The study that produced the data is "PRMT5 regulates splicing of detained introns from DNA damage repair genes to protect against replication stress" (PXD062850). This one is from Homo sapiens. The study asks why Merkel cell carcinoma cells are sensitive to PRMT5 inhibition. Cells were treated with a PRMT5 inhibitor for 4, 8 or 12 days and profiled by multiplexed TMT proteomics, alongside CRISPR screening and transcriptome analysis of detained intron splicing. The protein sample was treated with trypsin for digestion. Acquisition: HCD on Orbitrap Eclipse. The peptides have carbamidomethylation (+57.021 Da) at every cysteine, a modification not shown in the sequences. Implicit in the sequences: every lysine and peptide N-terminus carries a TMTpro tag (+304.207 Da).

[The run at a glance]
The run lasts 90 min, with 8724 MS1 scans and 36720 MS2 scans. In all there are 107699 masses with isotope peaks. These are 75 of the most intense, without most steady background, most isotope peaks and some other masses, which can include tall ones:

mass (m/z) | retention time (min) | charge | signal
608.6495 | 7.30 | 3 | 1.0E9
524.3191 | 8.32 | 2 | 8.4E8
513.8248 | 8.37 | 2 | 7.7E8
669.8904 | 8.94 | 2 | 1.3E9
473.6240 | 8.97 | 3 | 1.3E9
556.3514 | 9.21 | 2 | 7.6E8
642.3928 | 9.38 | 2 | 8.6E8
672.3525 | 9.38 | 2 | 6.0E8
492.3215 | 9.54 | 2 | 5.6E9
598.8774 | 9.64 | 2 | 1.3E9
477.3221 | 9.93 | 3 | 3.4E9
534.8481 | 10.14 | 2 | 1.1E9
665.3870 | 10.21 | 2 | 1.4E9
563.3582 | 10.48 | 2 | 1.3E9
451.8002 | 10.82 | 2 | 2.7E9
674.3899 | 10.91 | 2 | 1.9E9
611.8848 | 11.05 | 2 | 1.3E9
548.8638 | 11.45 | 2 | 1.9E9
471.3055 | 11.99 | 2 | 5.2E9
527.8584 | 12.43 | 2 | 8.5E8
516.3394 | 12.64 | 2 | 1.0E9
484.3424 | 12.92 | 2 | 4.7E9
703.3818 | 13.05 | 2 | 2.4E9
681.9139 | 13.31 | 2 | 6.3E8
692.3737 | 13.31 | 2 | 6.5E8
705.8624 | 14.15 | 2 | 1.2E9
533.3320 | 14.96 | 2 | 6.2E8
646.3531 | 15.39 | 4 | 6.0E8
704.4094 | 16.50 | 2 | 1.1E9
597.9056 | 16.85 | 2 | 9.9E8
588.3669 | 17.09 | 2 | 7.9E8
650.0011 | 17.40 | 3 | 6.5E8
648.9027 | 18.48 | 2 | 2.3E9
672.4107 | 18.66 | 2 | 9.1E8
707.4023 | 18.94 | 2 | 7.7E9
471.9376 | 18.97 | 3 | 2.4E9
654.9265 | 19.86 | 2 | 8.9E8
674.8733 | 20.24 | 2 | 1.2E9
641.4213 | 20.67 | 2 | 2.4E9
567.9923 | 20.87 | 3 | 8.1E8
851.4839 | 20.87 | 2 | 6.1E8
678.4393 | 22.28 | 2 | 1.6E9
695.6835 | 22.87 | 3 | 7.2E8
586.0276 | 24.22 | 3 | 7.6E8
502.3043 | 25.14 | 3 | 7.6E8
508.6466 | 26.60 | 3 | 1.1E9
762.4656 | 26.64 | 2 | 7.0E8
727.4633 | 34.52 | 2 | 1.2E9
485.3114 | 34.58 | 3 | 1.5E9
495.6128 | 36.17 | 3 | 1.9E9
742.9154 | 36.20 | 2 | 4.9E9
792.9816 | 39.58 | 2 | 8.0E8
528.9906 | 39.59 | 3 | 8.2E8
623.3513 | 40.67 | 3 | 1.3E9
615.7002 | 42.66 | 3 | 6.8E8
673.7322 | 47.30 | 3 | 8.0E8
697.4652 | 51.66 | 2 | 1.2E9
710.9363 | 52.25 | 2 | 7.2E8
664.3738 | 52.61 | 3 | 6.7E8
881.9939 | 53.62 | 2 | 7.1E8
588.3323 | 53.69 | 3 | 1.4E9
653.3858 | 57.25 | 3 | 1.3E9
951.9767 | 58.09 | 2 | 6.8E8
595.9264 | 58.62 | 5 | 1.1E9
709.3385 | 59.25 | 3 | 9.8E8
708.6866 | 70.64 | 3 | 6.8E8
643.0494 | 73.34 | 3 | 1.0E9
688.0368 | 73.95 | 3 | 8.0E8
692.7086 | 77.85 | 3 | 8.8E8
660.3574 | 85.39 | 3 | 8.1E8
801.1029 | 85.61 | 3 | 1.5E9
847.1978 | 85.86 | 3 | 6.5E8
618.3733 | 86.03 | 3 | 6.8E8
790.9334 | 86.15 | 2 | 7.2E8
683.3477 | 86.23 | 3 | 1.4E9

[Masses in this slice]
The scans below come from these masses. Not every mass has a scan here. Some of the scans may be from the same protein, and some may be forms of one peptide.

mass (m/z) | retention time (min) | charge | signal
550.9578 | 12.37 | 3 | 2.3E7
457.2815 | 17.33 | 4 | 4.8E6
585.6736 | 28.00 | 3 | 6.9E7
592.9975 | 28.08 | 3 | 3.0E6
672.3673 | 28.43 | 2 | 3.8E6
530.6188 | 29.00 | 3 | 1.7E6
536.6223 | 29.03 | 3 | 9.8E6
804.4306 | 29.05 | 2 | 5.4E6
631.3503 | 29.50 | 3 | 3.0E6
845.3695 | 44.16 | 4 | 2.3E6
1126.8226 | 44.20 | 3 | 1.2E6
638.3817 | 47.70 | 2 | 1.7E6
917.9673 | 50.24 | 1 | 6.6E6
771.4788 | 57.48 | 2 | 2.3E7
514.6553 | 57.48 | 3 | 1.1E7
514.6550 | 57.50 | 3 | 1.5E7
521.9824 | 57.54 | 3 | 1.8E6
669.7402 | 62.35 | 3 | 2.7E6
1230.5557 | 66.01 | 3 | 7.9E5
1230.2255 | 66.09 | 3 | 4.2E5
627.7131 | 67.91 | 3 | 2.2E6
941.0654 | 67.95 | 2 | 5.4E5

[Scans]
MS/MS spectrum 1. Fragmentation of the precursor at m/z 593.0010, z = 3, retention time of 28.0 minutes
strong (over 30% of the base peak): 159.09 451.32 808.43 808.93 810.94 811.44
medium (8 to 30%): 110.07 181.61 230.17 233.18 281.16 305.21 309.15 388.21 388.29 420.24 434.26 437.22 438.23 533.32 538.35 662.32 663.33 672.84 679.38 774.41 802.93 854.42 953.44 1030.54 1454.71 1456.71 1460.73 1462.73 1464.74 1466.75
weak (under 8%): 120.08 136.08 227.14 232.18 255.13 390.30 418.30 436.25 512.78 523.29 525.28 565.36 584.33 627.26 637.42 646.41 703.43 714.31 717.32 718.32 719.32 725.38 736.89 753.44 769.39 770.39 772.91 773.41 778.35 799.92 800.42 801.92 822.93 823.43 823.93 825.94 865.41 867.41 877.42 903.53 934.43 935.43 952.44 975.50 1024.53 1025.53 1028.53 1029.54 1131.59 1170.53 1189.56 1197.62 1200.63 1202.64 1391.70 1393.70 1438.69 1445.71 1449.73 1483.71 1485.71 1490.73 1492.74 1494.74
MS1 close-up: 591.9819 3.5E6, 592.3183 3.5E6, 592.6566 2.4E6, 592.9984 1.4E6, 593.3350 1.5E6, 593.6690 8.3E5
Rank 1: DIIGVAETGSGK plus a sodium ion in place of a proton (+21.982 Da), site not determined
How sure: 40%
Close rivals: other [60%]
Ions assigned: 451.32 [y1], 305.21 [intact tag], 420.24 [b1], 679.38 [y11²⁺], 533.32 [b2], 1131.59 [y9], 975.50 [y7], 703.43 [b4], 753.44 [y5], 646.41 [b3]

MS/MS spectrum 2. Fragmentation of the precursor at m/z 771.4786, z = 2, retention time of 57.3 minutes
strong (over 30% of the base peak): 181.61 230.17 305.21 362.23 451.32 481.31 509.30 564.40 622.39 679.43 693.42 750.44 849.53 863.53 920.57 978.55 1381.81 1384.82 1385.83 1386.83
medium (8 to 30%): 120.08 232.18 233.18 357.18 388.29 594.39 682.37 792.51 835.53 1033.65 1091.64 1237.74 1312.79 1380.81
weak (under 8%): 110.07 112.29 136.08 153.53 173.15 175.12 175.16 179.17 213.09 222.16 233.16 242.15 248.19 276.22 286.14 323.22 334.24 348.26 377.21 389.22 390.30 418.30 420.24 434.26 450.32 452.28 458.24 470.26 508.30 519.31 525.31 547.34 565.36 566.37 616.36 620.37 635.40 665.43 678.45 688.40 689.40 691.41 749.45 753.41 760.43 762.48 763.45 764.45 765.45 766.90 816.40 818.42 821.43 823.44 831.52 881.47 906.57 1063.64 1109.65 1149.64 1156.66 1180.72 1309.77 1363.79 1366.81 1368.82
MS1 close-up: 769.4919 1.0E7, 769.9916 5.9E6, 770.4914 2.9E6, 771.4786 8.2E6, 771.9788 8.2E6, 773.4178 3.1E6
Rank 1: GFIAGIDLK
How sure: 99%
Ions assigned: 509.30 [b2], 978.55 [b7], 564.40 [y2], 622.39 [b3], 451.32 [y1], 750.44 [b5], 693.42 [b4], 362.23 [b1], 920.57 [y6], 849.53 [y5], 679.43 [y3], 481.31 [a2], 305.21 [intact tag], 863.53 [b6], 594.39 [a3], 1091.64 [b8], 835.53 [a6], 1033.65 [y7], 120.08 [immonium F], 792.51 [y4], 357.18 [internal-AGID], 1180.72 [y8], 665.43 [a4], 1063.64 [a8], 334.24 [a1], 762.48 [precursor-H2O²⁺], 242.15 [internal-IAG], 286.14 [internal-GID], 389.22 [internal-FIAG], 831.52 [y5-H2O]

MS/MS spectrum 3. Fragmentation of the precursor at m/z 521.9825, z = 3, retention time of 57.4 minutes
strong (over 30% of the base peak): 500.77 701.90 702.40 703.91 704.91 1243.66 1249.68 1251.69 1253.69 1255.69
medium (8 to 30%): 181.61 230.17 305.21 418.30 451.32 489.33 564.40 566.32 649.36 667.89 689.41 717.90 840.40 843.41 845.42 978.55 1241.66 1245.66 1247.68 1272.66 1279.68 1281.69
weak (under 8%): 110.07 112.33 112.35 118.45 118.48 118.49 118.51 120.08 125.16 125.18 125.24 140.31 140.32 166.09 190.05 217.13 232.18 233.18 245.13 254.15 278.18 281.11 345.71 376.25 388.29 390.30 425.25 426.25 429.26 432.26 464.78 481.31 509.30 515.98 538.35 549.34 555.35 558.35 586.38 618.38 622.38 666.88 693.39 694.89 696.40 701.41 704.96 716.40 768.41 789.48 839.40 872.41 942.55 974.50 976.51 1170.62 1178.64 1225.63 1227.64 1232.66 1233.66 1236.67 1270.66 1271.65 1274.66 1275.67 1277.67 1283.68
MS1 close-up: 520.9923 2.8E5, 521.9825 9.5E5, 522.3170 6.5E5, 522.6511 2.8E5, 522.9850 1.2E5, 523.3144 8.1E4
Rank 1: GFIAGIDLK with a sodium ion in place of a proton (+21.982 Da); the site is not settled
How sure: 40%
Close rivals: other [60%]
Ions assigned: 564.40 [y2], 451.32 [y1], 305.21 [intact tag], 509.30 [b2], 120.08 [immonium F], 622.38 [b3], 942.55 [y6], 515.98 [precursor-H2O³⁺], 701.41 [y3], 481.31 [a2]

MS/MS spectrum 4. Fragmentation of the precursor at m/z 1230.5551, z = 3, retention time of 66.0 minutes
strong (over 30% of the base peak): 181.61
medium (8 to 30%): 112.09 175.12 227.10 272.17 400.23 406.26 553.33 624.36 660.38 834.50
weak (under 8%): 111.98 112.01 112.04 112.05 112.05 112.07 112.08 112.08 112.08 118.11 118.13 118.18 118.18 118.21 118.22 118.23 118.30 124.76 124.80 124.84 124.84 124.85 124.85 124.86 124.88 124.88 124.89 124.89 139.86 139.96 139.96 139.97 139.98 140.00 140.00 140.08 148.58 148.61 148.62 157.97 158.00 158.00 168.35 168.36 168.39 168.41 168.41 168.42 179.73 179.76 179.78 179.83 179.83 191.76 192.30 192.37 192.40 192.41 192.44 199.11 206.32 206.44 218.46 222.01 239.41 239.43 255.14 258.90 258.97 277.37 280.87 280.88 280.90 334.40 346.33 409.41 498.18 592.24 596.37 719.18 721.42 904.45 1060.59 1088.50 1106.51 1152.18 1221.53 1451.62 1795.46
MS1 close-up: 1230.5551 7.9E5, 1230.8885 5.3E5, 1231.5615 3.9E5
Rank 1: TFAPLPEFEQEEDDGEVTEDSDEDFIQPR with an M+1 precursor
How sure: 98%
Ions assigned: 624.36 [b3], 834.50 [b5], 272.17 [y2], 660.38 [y5], 175.12 [y1], 406.26 [b1], 400.23 [y3], 553.33 [b2], 1106.51 [y9], 255.14 [y2-NH3], 904.45 [y7], 596.37 [a3], 721.42 [b4], 1088.50 [y9-H2O], 1221.53 [y10], 1451.62 [y12], 1060.59 [b7]

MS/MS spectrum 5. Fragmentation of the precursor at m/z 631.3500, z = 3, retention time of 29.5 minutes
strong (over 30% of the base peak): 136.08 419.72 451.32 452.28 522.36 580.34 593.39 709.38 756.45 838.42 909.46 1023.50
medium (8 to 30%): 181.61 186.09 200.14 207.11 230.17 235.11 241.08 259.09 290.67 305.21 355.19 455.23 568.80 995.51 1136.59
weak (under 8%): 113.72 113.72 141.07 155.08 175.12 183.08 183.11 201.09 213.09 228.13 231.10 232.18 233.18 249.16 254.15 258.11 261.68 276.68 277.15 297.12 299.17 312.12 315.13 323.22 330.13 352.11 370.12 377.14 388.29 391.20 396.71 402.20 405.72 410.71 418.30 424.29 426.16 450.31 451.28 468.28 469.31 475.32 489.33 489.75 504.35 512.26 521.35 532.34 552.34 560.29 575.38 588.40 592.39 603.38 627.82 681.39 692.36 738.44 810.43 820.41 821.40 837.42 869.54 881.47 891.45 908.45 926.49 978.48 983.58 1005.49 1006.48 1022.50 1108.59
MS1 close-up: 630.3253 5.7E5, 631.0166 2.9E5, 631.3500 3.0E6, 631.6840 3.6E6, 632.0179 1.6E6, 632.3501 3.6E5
Rank 1: FQEEANIYAAK
How sure: 50%
Close rivals: FQEEANLYAAK [50%]
Ions assigned for the first candidate: 1023.50 [b6], 522.36 [y2], 593.39 [y3], 756.45 [y4], 451.32 [y1], 709.38 [b3], 838.42 [b4], 580.34 [b2], 452.28 [b1], 909.46 [b5], 136.08 [immonium Y], 207.11 [internal-YA-CO], 305.21 [intact tag], 1136.59 [b7], 259.09 [internal-EE], 241.08 [internal-EE-H2O], 186.09 [internal-AN], 995.51 [a6], 235.11 [internal-YA], 200.14 [internal-NI-CO], 249.16 [internal-IY-CO], 881.47 [a5], 681.39 [a3], 810.43 [a4], 297.12 [internal-EAN-H2O], 424.29 [a1], 692.36 [b3-NH3], 1006.48 [b6-NH3], 315.13 [internal-EAN], 277.15 [internal-IY], 552.34 [a2], 869.54 [y5], 820.41 [b4-H2O], 228.13 [internal-NI], 183.08 [internal-EA-H2O], 1005.49 [b6-H2O], 330.13 [internal-EEA], 821.40 [b4-NH3], 891.45 [b5-H2O], 1108.59 [a7], 391.20 [internal-NIY], 312.12 [internal-EEA-H2O], 575.38 [y3-H2O], 201.09 [internal-EA], 299.17 [internal-ANI], 983.58 [y6], 231.10 [internal-EE-CO], 261.68 [y2²⁺], 738.44 [y4-H2O], 504.35 [y2-H2O], 258.11 [internal-QE]

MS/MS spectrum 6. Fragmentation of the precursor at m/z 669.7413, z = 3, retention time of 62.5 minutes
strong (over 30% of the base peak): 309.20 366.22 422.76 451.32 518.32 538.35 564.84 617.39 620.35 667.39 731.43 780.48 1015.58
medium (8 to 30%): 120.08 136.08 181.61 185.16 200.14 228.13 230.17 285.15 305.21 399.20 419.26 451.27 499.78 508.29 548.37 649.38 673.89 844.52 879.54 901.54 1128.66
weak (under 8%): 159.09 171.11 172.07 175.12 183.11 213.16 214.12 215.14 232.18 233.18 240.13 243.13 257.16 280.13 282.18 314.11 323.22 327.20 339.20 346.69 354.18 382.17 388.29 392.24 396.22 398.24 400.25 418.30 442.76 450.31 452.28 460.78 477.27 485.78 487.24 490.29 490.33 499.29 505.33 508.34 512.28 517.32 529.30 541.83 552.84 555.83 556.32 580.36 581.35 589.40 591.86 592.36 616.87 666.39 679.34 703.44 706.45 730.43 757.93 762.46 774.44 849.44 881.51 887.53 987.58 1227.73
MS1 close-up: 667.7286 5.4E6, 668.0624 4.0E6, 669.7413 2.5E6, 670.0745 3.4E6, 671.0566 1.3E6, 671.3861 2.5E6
Rank 1: NVVNLGNLVIESK
How sure: 99%
Ions assigned: 731.43 [b4], 780.48 [y4], 538.35 [y2], 617.39 [b3], 667.39 [y3], 518.32 [b2], 451.32 [y1], 1015.58 [b7], 285.15 [internal-NLG], 901.54 [b6], 844.52 [b5], 419.26 [b1], 879.54 [y5], 228.13 [internal-NL], 305.21 [intact tag], 649.38 [y3-H2O], 200.14 [internal-NL-CO], 1128.66 [b8], 185.16 [internal-LV-CO], 399.20 [internal-NLGN], 243.13 [internal-IE], 490.33 [a2], 215.14 [internal-IE-CO], 213.16 [internal-LV], 214.12 [internal-VN], 172.07 [internal-GN], 762.46 [y4-H2O], 589.40 [a3], 1227.73 [b9], 987.58 [a7], 398.24 [internal-LGNL], 327.20 [internal-VNL], 171.11 [internal-LG], 703.44 [a4]

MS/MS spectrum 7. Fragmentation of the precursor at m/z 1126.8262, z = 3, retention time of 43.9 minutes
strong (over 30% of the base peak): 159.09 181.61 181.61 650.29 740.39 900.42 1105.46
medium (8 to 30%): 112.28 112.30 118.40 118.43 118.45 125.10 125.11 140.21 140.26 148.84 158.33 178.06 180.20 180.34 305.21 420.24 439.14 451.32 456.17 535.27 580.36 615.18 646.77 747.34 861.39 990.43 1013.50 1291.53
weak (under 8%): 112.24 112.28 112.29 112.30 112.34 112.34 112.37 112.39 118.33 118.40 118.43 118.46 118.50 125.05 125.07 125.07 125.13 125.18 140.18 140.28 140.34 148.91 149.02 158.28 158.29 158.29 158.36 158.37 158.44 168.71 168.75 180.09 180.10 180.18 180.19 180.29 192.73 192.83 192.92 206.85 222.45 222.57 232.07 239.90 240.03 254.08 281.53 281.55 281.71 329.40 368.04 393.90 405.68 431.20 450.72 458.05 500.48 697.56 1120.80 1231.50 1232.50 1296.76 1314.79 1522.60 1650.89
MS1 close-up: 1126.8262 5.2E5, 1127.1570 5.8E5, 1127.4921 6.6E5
Rank 1: DDDPNEDWCAVCQNGGDLLCCEK
How sure: 99%
Ions assigned: 650.29 [b3], 1105.46 [b7], 159.09 [immonium W], 900.42 [y4], 740.39 [y3], 451.32 [y1], 1013.50 [y5], 535.27 [b2], 990.43 [b6], 861.39 [b5], 1291.53 [b8], 580.36 [y2], 305.21 [intact tag], 420.24 [b1], 456.17 [internal-DPNE], 747.34 [b4], 1522.60 [b10], 450.72 [y4²⁺]

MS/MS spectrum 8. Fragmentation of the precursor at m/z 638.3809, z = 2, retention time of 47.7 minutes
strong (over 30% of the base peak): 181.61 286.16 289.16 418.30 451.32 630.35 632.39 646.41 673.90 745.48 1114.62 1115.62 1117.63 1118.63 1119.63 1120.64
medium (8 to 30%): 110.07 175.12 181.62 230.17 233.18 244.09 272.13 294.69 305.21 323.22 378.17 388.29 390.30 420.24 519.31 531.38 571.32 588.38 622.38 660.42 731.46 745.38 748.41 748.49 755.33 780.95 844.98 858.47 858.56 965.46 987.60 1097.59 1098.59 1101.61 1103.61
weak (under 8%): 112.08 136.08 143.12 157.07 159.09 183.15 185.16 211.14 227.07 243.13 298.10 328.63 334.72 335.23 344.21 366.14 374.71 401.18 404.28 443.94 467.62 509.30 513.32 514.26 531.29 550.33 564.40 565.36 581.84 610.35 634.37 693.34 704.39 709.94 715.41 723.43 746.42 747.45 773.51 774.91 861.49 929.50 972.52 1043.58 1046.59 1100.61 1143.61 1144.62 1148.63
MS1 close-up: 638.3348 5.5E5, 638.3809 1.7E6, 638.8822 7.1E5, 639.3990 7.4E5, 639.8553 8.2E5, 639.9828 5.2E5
Rank 1: LIDVLENR
How sure: 99%
Ions assigned: 630.35 [y5], 289.16 [y2], 646.41 [b3], 418.30 [b1], 745.48 [b4], 305.21 [intact tag], 175.12 [y1], 531.38 [b2], 272.13 [y2-NH3], 858.47 [y7], 858.56 [b5], 987.60 [b6], 390.30 [a1], 745.38 [y6], 401.18 [y3-NH3], 531.29 [y4], 514.26 [y4-NH3]

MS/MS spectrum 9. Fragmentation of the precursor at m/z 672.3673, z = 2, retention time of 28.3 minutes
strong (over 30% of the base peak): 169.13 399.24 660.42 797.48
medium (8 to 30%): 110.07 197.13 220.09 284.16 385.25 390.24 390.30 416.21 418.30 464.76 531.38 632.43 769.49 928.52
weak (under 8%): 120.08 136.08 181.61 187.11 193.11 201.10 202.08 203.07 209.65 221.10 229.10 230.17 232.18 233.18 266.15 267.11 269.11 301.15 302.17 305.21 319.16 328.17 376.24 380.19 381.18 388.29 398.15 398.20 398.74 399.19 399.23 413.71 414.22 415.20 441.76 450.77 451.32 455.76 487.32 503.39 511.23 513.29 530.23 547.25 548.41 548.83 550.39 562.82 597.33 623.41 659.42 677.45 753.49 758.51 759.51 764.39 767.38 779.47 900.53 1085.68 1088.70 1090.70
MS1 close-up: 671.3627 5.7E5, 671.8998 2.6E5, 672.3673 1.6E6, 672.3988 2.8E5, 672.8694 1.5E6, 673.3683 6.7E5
Rank 1: ILEHMPVSN
How sure: 99%
Ions assigned: 399.24 [b4²⁺], 660.42 [b3], 797.48 [b4], 169.13 [internal-PV-CO], 110.07 [immonium H], 418.30 [b1], 416.21 [y4], 197.13 [internal-PV], 531.38 [b2], 220.09 [y2], 769.49 [a4], 464.76 [b5²⁺], 284.16 [internal-PVS], 928.52 [b5], 390.30 [a1], 390.24 [b4-H2O²⁺], 632.43 [a3], 900.53 [a5], 513.29 [b6²⁺], 305.21 [intact tag], 399.19 [y4-NH3], 328.17 [internal-MPV], 203.07 [y2-NH3], 319.16 [y3], 547.25 [y5], 266.15 [internal-PVS-H2O], 398.20 [y4-H2O], 380.19 [internal-LEH], 187.11 [internal-VS], 562.82 [b7²⁺], 455.76 [b5-H2O²⁺], 269.11 [internal-HM], 779.47 [b4-H2O], 229.10 [internal-MP], 267.11 [internal-EH], 415.20 [internal-MPVS], 201.10 [internal-MP-CO], 398.15 [internal-EHM], 597.33 [b8-H2O²⁺], 503.39 [a2], 530.23 [y5-NH3], 202.08 [y2-H2O], 301.15 [y3-H2O], 511.23 [internal-LEHM]

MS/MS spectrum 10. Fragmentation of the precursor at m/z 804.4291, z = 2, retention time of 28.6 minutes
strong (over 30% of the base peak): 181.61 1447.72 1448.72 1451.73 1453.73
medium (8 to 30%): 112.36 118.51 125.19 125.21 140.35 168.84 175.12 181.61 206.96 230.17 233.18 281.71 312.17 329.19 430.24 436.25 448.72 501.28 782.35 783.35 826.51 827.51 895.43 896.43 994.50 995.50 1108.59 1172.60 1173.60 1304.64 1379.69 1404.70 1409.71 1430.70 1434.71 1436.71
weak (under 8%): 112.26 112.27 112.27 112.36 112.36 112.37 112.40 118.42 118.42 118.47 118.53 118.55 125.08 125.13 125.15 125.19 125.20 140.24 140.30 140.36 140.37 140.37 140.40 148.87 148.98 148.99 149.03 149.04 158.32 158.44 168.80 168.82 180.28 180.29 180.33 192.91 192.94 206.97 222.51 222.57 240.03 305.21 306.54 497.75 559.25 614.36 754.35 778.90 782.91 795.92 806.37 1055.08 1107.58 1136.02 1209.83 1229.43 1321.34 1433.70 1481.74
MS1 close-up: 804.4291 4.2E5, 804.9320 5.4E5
Rank 1: MGCEIVIATPGR
How sure: 99%
Ions assigned: 312.17 [y3-NH3], 329.19 [y3], 782.35 [b4], 175.12 [y1], 895.43 [b5], 1172.60 [y11], 826.51 [y8], 436.25 [b1], 501.28 [y5], 994.50 [b6], 430.24 [y4], 1108.59 [b7+i], 305.21 [intact tag], 614.36 [y6], 795.92 [precursor-NH3²⁺], 1107.58 [b7], 754.35 [a4]

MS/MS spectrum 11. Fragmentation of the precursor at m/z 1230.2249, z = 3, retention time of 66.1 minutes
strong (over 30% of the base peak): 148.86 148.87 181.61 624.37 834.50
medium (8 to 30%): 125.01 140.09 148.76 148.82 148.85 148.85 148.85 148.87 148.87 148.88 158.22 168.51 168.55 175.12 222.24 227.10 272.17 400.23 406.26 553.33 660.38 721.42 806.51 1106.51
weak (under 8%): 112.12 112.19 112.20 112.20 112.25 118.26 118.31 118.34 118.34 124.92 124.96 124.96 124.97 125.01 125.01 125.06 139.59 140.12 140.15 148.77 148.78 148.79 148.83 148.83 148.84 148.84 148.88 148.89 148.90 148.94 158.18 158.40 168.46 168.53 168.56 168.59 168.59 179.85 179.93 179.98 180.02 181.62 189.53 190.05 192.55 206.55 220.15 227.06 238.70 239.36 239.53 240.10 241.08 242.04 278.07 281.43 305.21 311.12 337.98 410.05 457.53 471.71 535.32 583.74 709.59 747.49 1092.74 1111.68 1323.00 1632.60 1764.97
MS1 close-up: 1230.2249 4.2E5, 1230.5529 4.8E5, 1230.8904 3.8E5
Rank 1: TFAPLPEFEQEEDDGEVTEDSDEDFIQPR
How sure: 90%
Ions assigned: 624.37 [b3], 834.50 [b5], 272.17 [y2], 660.38 [y5], 806.51 [a5], 721.42 [b4], 406.26 [b1], 175.12 [y1], 1106.51 [y9], 553.33 [b2], 400.23 [y3], 535.32 [b2-H2O], 305.21 [intact tag]

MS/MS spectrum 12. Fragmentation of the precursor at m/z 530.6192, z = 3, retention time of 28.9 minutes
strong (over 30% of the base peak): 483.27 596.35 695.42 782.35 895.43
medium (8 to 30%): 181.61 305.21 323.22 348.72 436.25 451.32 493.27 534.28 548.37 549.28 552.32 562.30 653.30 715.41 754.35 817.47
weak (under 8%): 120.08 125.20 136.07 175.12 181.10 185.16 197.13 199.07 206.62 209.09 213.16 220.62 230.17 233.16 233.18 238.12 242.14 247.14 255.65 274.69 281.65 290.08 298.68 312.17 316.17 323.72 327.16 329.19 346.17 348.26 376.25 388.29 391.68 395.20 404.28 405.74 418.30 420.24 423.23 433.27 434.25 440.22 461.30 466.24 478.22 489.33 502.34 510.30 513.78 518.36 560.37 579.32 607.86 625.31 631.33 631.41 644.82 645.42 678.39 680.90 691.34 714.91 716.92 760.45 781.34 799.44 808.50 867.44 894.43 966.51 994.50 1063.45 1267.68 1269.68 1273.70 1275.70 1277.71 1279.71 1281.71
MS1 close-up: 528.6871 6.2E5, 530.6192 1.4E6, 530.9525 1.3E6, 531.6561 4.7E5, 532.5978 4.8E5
Relative to scan 10, this peptide measures about 18.01 Da lighter. The peaks in common include that scan's b1, b4, b5, b6, y1 and y3. Moved by the same mass: that scan's y5 to 483.27, y6 to 596.35, y8 to 808.50.
Rank 1: MGCEIVIAT(-h2o)PGR
How sure: 90%
Ions assigned: 782.35 [b4], 596.35 [y6], 483.27 [y5], 695.42 [y7], 895.43 [b5], 653.30 [b3], 493.27 [b2], 436.25 [b1], 754.35 [a4], 305.21 [intact tag], 466.24 [y5-NH3], 175.12 [y1], 808.50 [y8], 867.44 [a5], 185.16 [internal-IV-CO], 625.31 [a3], 329.19 [y3], 994.50 [b6], 395.20 [y4-NH3], 298.68 [y6²⁺], 242.14 [y5²⁺], 579.32 [y6-NH3], 312.17 [y3-NH3], 181.10 [internal-T(-h2o)P], 206.62 [y4²⁺], 678.39 [y7-NH3], 213.16 [internal-IV], 290.08 [internal-CE], 238.12 [internal-T(-h2o)PG], 966.51 [a6]

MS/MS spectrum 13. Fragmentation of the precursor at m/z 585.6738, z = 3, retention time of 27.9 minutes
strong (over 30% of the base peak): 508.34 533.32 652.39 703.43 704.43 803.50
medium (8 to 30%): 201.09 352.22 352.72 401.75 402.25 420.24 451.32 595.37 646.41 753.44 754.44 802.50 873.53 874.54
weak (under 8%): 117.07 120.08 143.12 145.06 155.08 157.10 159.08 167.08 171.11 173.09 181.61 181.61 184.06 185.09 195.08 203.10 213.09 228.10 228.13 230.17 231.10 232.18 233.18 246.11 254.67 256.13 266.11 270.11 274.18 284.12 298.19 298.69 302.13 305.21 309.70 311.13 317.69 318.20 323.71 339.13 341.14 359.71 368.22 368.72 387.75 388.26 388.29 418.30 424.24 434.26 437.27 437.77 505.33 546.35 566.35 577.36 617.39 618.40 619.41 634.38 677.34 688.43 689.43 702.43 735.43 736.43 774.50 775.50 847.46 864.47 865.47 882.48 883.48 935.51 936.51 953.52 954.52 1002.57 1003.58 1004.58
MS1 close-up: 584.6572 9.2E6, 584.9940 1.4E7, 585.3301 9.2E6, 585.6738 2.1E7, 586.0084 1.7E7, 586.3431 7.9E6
Rank 1: DIIGVAETGSGK
How sure: 99%
Ions assigned: 703.43 [b4], 508.34 [y2], 533.32 [b2], 652.39 [y4], 595.37 [y3], 420.24 [b1], 802.50 [b5], 451.32 [y1], 646.41 [b3], 201.09 [internal-AE], 753.44 [y5], 873.53 [b6], 305.21 [intact tag], 213.09 [internal-ET-H2O], 284.12 [internal-AET-H2O], 317.69 [y4-H2O²⁺], 634.38 [y4-H2O], 774.50 [a5], 173.09 [internal-AE-CO], 505.33 [a2], 159.08 [internal-TG], 368.22 [y5-H2O²⁺], 302.13 [internal-AET], 735.43 [y5-H2O], 882.48 [y6], 157.10 [internal-GV], 171.11 [internal-IG], 228.13 [internal-GVA], 145.06 [internal-GS], 1002.57 [b7], 246.11 [internal-TGS], 231.10 [internal-ET], 298.19 [y3²⁺], 864.47 [y6-H2O], 577.36 [y3-H2O], 143.12 [internal-IG-CO], 935.51 [y7-H2O], 254.67 [y2²⁺], 117.07 [internal-GS-CO], 203.10 [internal-ET-CO], 953.52 [y7], 228.10 [internal-TGS-H2O]

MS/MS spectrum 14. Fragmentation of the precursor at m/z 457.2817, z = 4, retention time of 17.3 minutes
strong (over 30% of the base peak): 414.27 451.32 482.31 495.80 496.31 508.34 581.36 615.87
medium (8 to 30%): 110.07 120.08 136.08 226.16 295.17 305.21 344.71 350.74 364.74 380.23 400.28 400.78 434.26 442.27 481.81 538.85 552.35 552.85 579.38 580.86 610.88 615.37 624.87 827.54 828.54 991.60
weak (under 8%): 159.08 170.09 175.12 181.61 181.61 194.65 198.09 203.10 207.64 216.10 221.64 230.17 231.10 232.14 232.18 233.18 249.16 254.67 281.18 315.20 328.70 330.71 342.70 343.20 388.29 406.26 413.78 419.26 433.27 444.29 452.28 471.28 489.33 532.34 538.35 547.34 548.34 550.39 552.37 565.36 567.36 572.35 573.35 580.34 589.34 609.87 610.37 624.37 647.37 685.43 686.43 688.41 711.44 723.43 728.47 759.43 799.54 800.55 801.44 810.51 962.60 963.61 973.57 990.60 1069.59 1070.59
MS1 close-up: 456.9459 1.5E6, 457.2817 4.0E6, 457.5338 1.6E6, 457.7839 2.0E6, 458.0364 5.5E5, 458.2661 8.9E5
Rank 1: RPAVVYIGSAGK
How sure: 99%
Ions assigned: 508.34 [y2], 495.80 [b6²⁺], 451.32 [y1], 414.27 [b5²⁺], 136.08 [immonium Y], 305.21 [intact tag], 580.86 [b8²⁺], 226.16 [y1²⁺], 615.37 [b9-H2O²⁺], 552.35 [b7²⁺], 579.38 [y3], 364.74 [b4²⁺], 827.54 [b5], 990.60 [b6], 254.67 [y2²⁺], 572.35 [b8-NH3²⁺], 688.41 [b11²⁺], 624.37 [b9²⁺], 198.09 [internal-GSA-H2O], 962.60 [a6], 711.44 [b4-NH3], 799.54 [a5], 723.43 [y5], 810.51 [b5-NH3], 315.20 [b3²⁺], 728.47 [b4], 216.10 [internal-GSA], 973.57 [b6-NH3]

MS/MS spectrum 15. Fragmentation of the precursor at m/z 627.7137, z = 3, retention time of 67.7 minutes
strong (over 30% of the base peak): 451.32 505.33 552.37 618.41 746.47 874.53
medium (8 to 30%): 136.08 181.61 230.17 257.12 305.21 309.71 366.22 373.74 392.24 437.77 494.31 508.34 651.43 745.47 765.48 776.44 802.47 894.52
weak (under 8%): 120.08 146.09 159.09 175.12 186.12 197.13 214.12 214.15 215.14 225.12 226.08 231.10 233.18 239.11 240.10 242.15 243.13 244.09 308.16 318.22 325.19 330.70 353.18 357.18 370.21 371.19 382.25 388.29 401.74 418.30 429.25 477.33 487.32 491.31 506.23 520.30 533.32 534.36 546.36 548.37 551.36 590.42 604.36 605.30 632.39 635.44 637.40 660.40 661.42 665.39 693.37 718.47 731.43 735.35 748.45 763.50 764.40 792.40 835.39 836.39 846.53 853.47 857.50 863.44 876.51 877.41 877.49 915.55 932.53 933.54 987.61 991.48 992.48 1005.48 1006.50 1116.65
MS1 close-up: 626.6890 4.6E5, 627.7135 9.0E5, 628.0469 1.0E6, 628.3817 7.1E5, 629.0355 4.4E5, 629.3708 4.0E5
Rank 1: SLLQQLENVTK
How sure: 99%
Ions assigned: 552.37 [y2], 618.41 [b3], 505.33 [b2], 451.32 [y1], 746.47 [b4], 874.53 [b5], 765.48 [y4], 392.24 [b1], 305.21 [intact tag], 651.43 [y3], 257.12 [internal-QQ], 894.52 [y5], 242.15 [internal-LQ], 243.13 [internal-LE], 487.32 [b2-H2O], 590.42 [a3], 186.12 [internal-NV-CO], 987.61 [b6], 877.49 [y5-NH3], 244.09 [internal-EN], 353.18 [internal-QLE-H2O], 226.08 [internal-EN-H2O], 477.33 [a2], 876.51 [y5-H2O], 1116.65 [b7], 357.18 [internal-LEN], 718.47 [a4], 846.53 [a5], 748.45 [y4-NH3], 215.14 [internal-LE-CO], 225.12 [internal-LE-H2O], 214.12 [internal-NV], 370.21 [internal-LQQ], 857.50 [b5-NH3], 214.15 [internal-LQ-CO], 371.19 [internal-QLE], 534.36 [y2-H2O]

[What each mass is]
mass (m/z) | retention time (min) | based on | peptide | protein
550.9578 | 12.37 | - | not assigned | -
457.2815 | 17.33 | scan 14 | RPAVVYIGSAGK | DDX23
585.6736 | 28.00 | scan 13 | DIIGVAETGSGK | DDX23
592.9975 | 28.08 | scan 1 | DIIGVAETGSGK with a sodium ion in place of a proton (+21.982 Da); the site is not settled (only a guess) | DDX23, if the peptide is right
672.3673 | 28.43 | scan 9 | ILEHMPVSN | DDX23
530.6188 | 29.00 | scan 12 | MGCEIVIAT(-h2o)PGR | DDX23
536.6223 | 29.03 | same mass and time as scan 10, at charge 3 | MGCEIVIATPGR | DDX23
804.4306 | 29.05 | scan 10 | MGCEIVIATPGR | DDX23
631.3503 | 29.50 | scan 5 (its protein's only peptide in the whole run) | FQEEANIYAAK (I or L uncertain) | PBX1 (or a close relative) (rests on one peptide)
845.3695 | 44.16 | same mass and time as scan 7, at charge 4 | DDDPNEDWCAVCQNGGDLLCCEK | TRIM33
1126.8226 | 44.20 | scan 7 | DDDPNEDWCAVCQNGGDLLCCEK | TRIM33
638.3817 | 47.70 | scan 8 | LIDVLENR | DDX23
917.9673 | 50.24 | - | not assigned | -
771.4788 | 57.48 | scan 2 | GFIAGIDLK | DDX23
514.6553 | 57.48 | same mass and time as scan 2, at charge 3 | GFIAGIDLK | DDX23
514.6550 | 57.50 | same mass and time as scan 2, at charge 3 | GFIAGIDLK | DDX23
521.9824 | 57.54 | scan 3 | GFIAGIDLK, carrying a sodium ion in place of a proton (+21.982 Da) at an undetermined site (only a guess) | DDX23, if the peptide is right
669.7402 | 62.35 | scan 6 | NVVNLGNLVIESK | TRIM33
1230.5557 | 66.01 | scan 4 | TFAPLPEFEQEEDDGEVTEDSDEDFIQPR with an M+1 precursor | TRIM33
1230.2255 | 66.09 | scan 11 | TFAPLPEFEQEEDDGEVTEDSDEDFIQPR | TRIM33
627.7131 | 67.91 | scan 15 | SLLQQLENVTK | TRIM33
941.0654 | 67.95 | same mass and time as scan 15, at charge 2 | SLLQQLENVTK | TRIM33

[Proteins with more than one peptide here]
- Scans 2, 8, 9, 10, 12, 13 and 14: 6 peptides of Probable ATP-dependent RNA helicase DDX23 (DDX23, Q9BUQ8). These scans cover residues 302-310, 430-441, 517-536, 566-574 and 623-634 of its 820 residues. Scans 1 and 3 may belong here too.
- Scans 4, 6, 7, 11 and 15: 4 peptides of E3 ubiquitin-protein ligase TRIM33 (TRIM33, Q9UPN9). These scans cover residues 379-389, 469-481, 882-904 and 1085-1113 of its 1127 residues.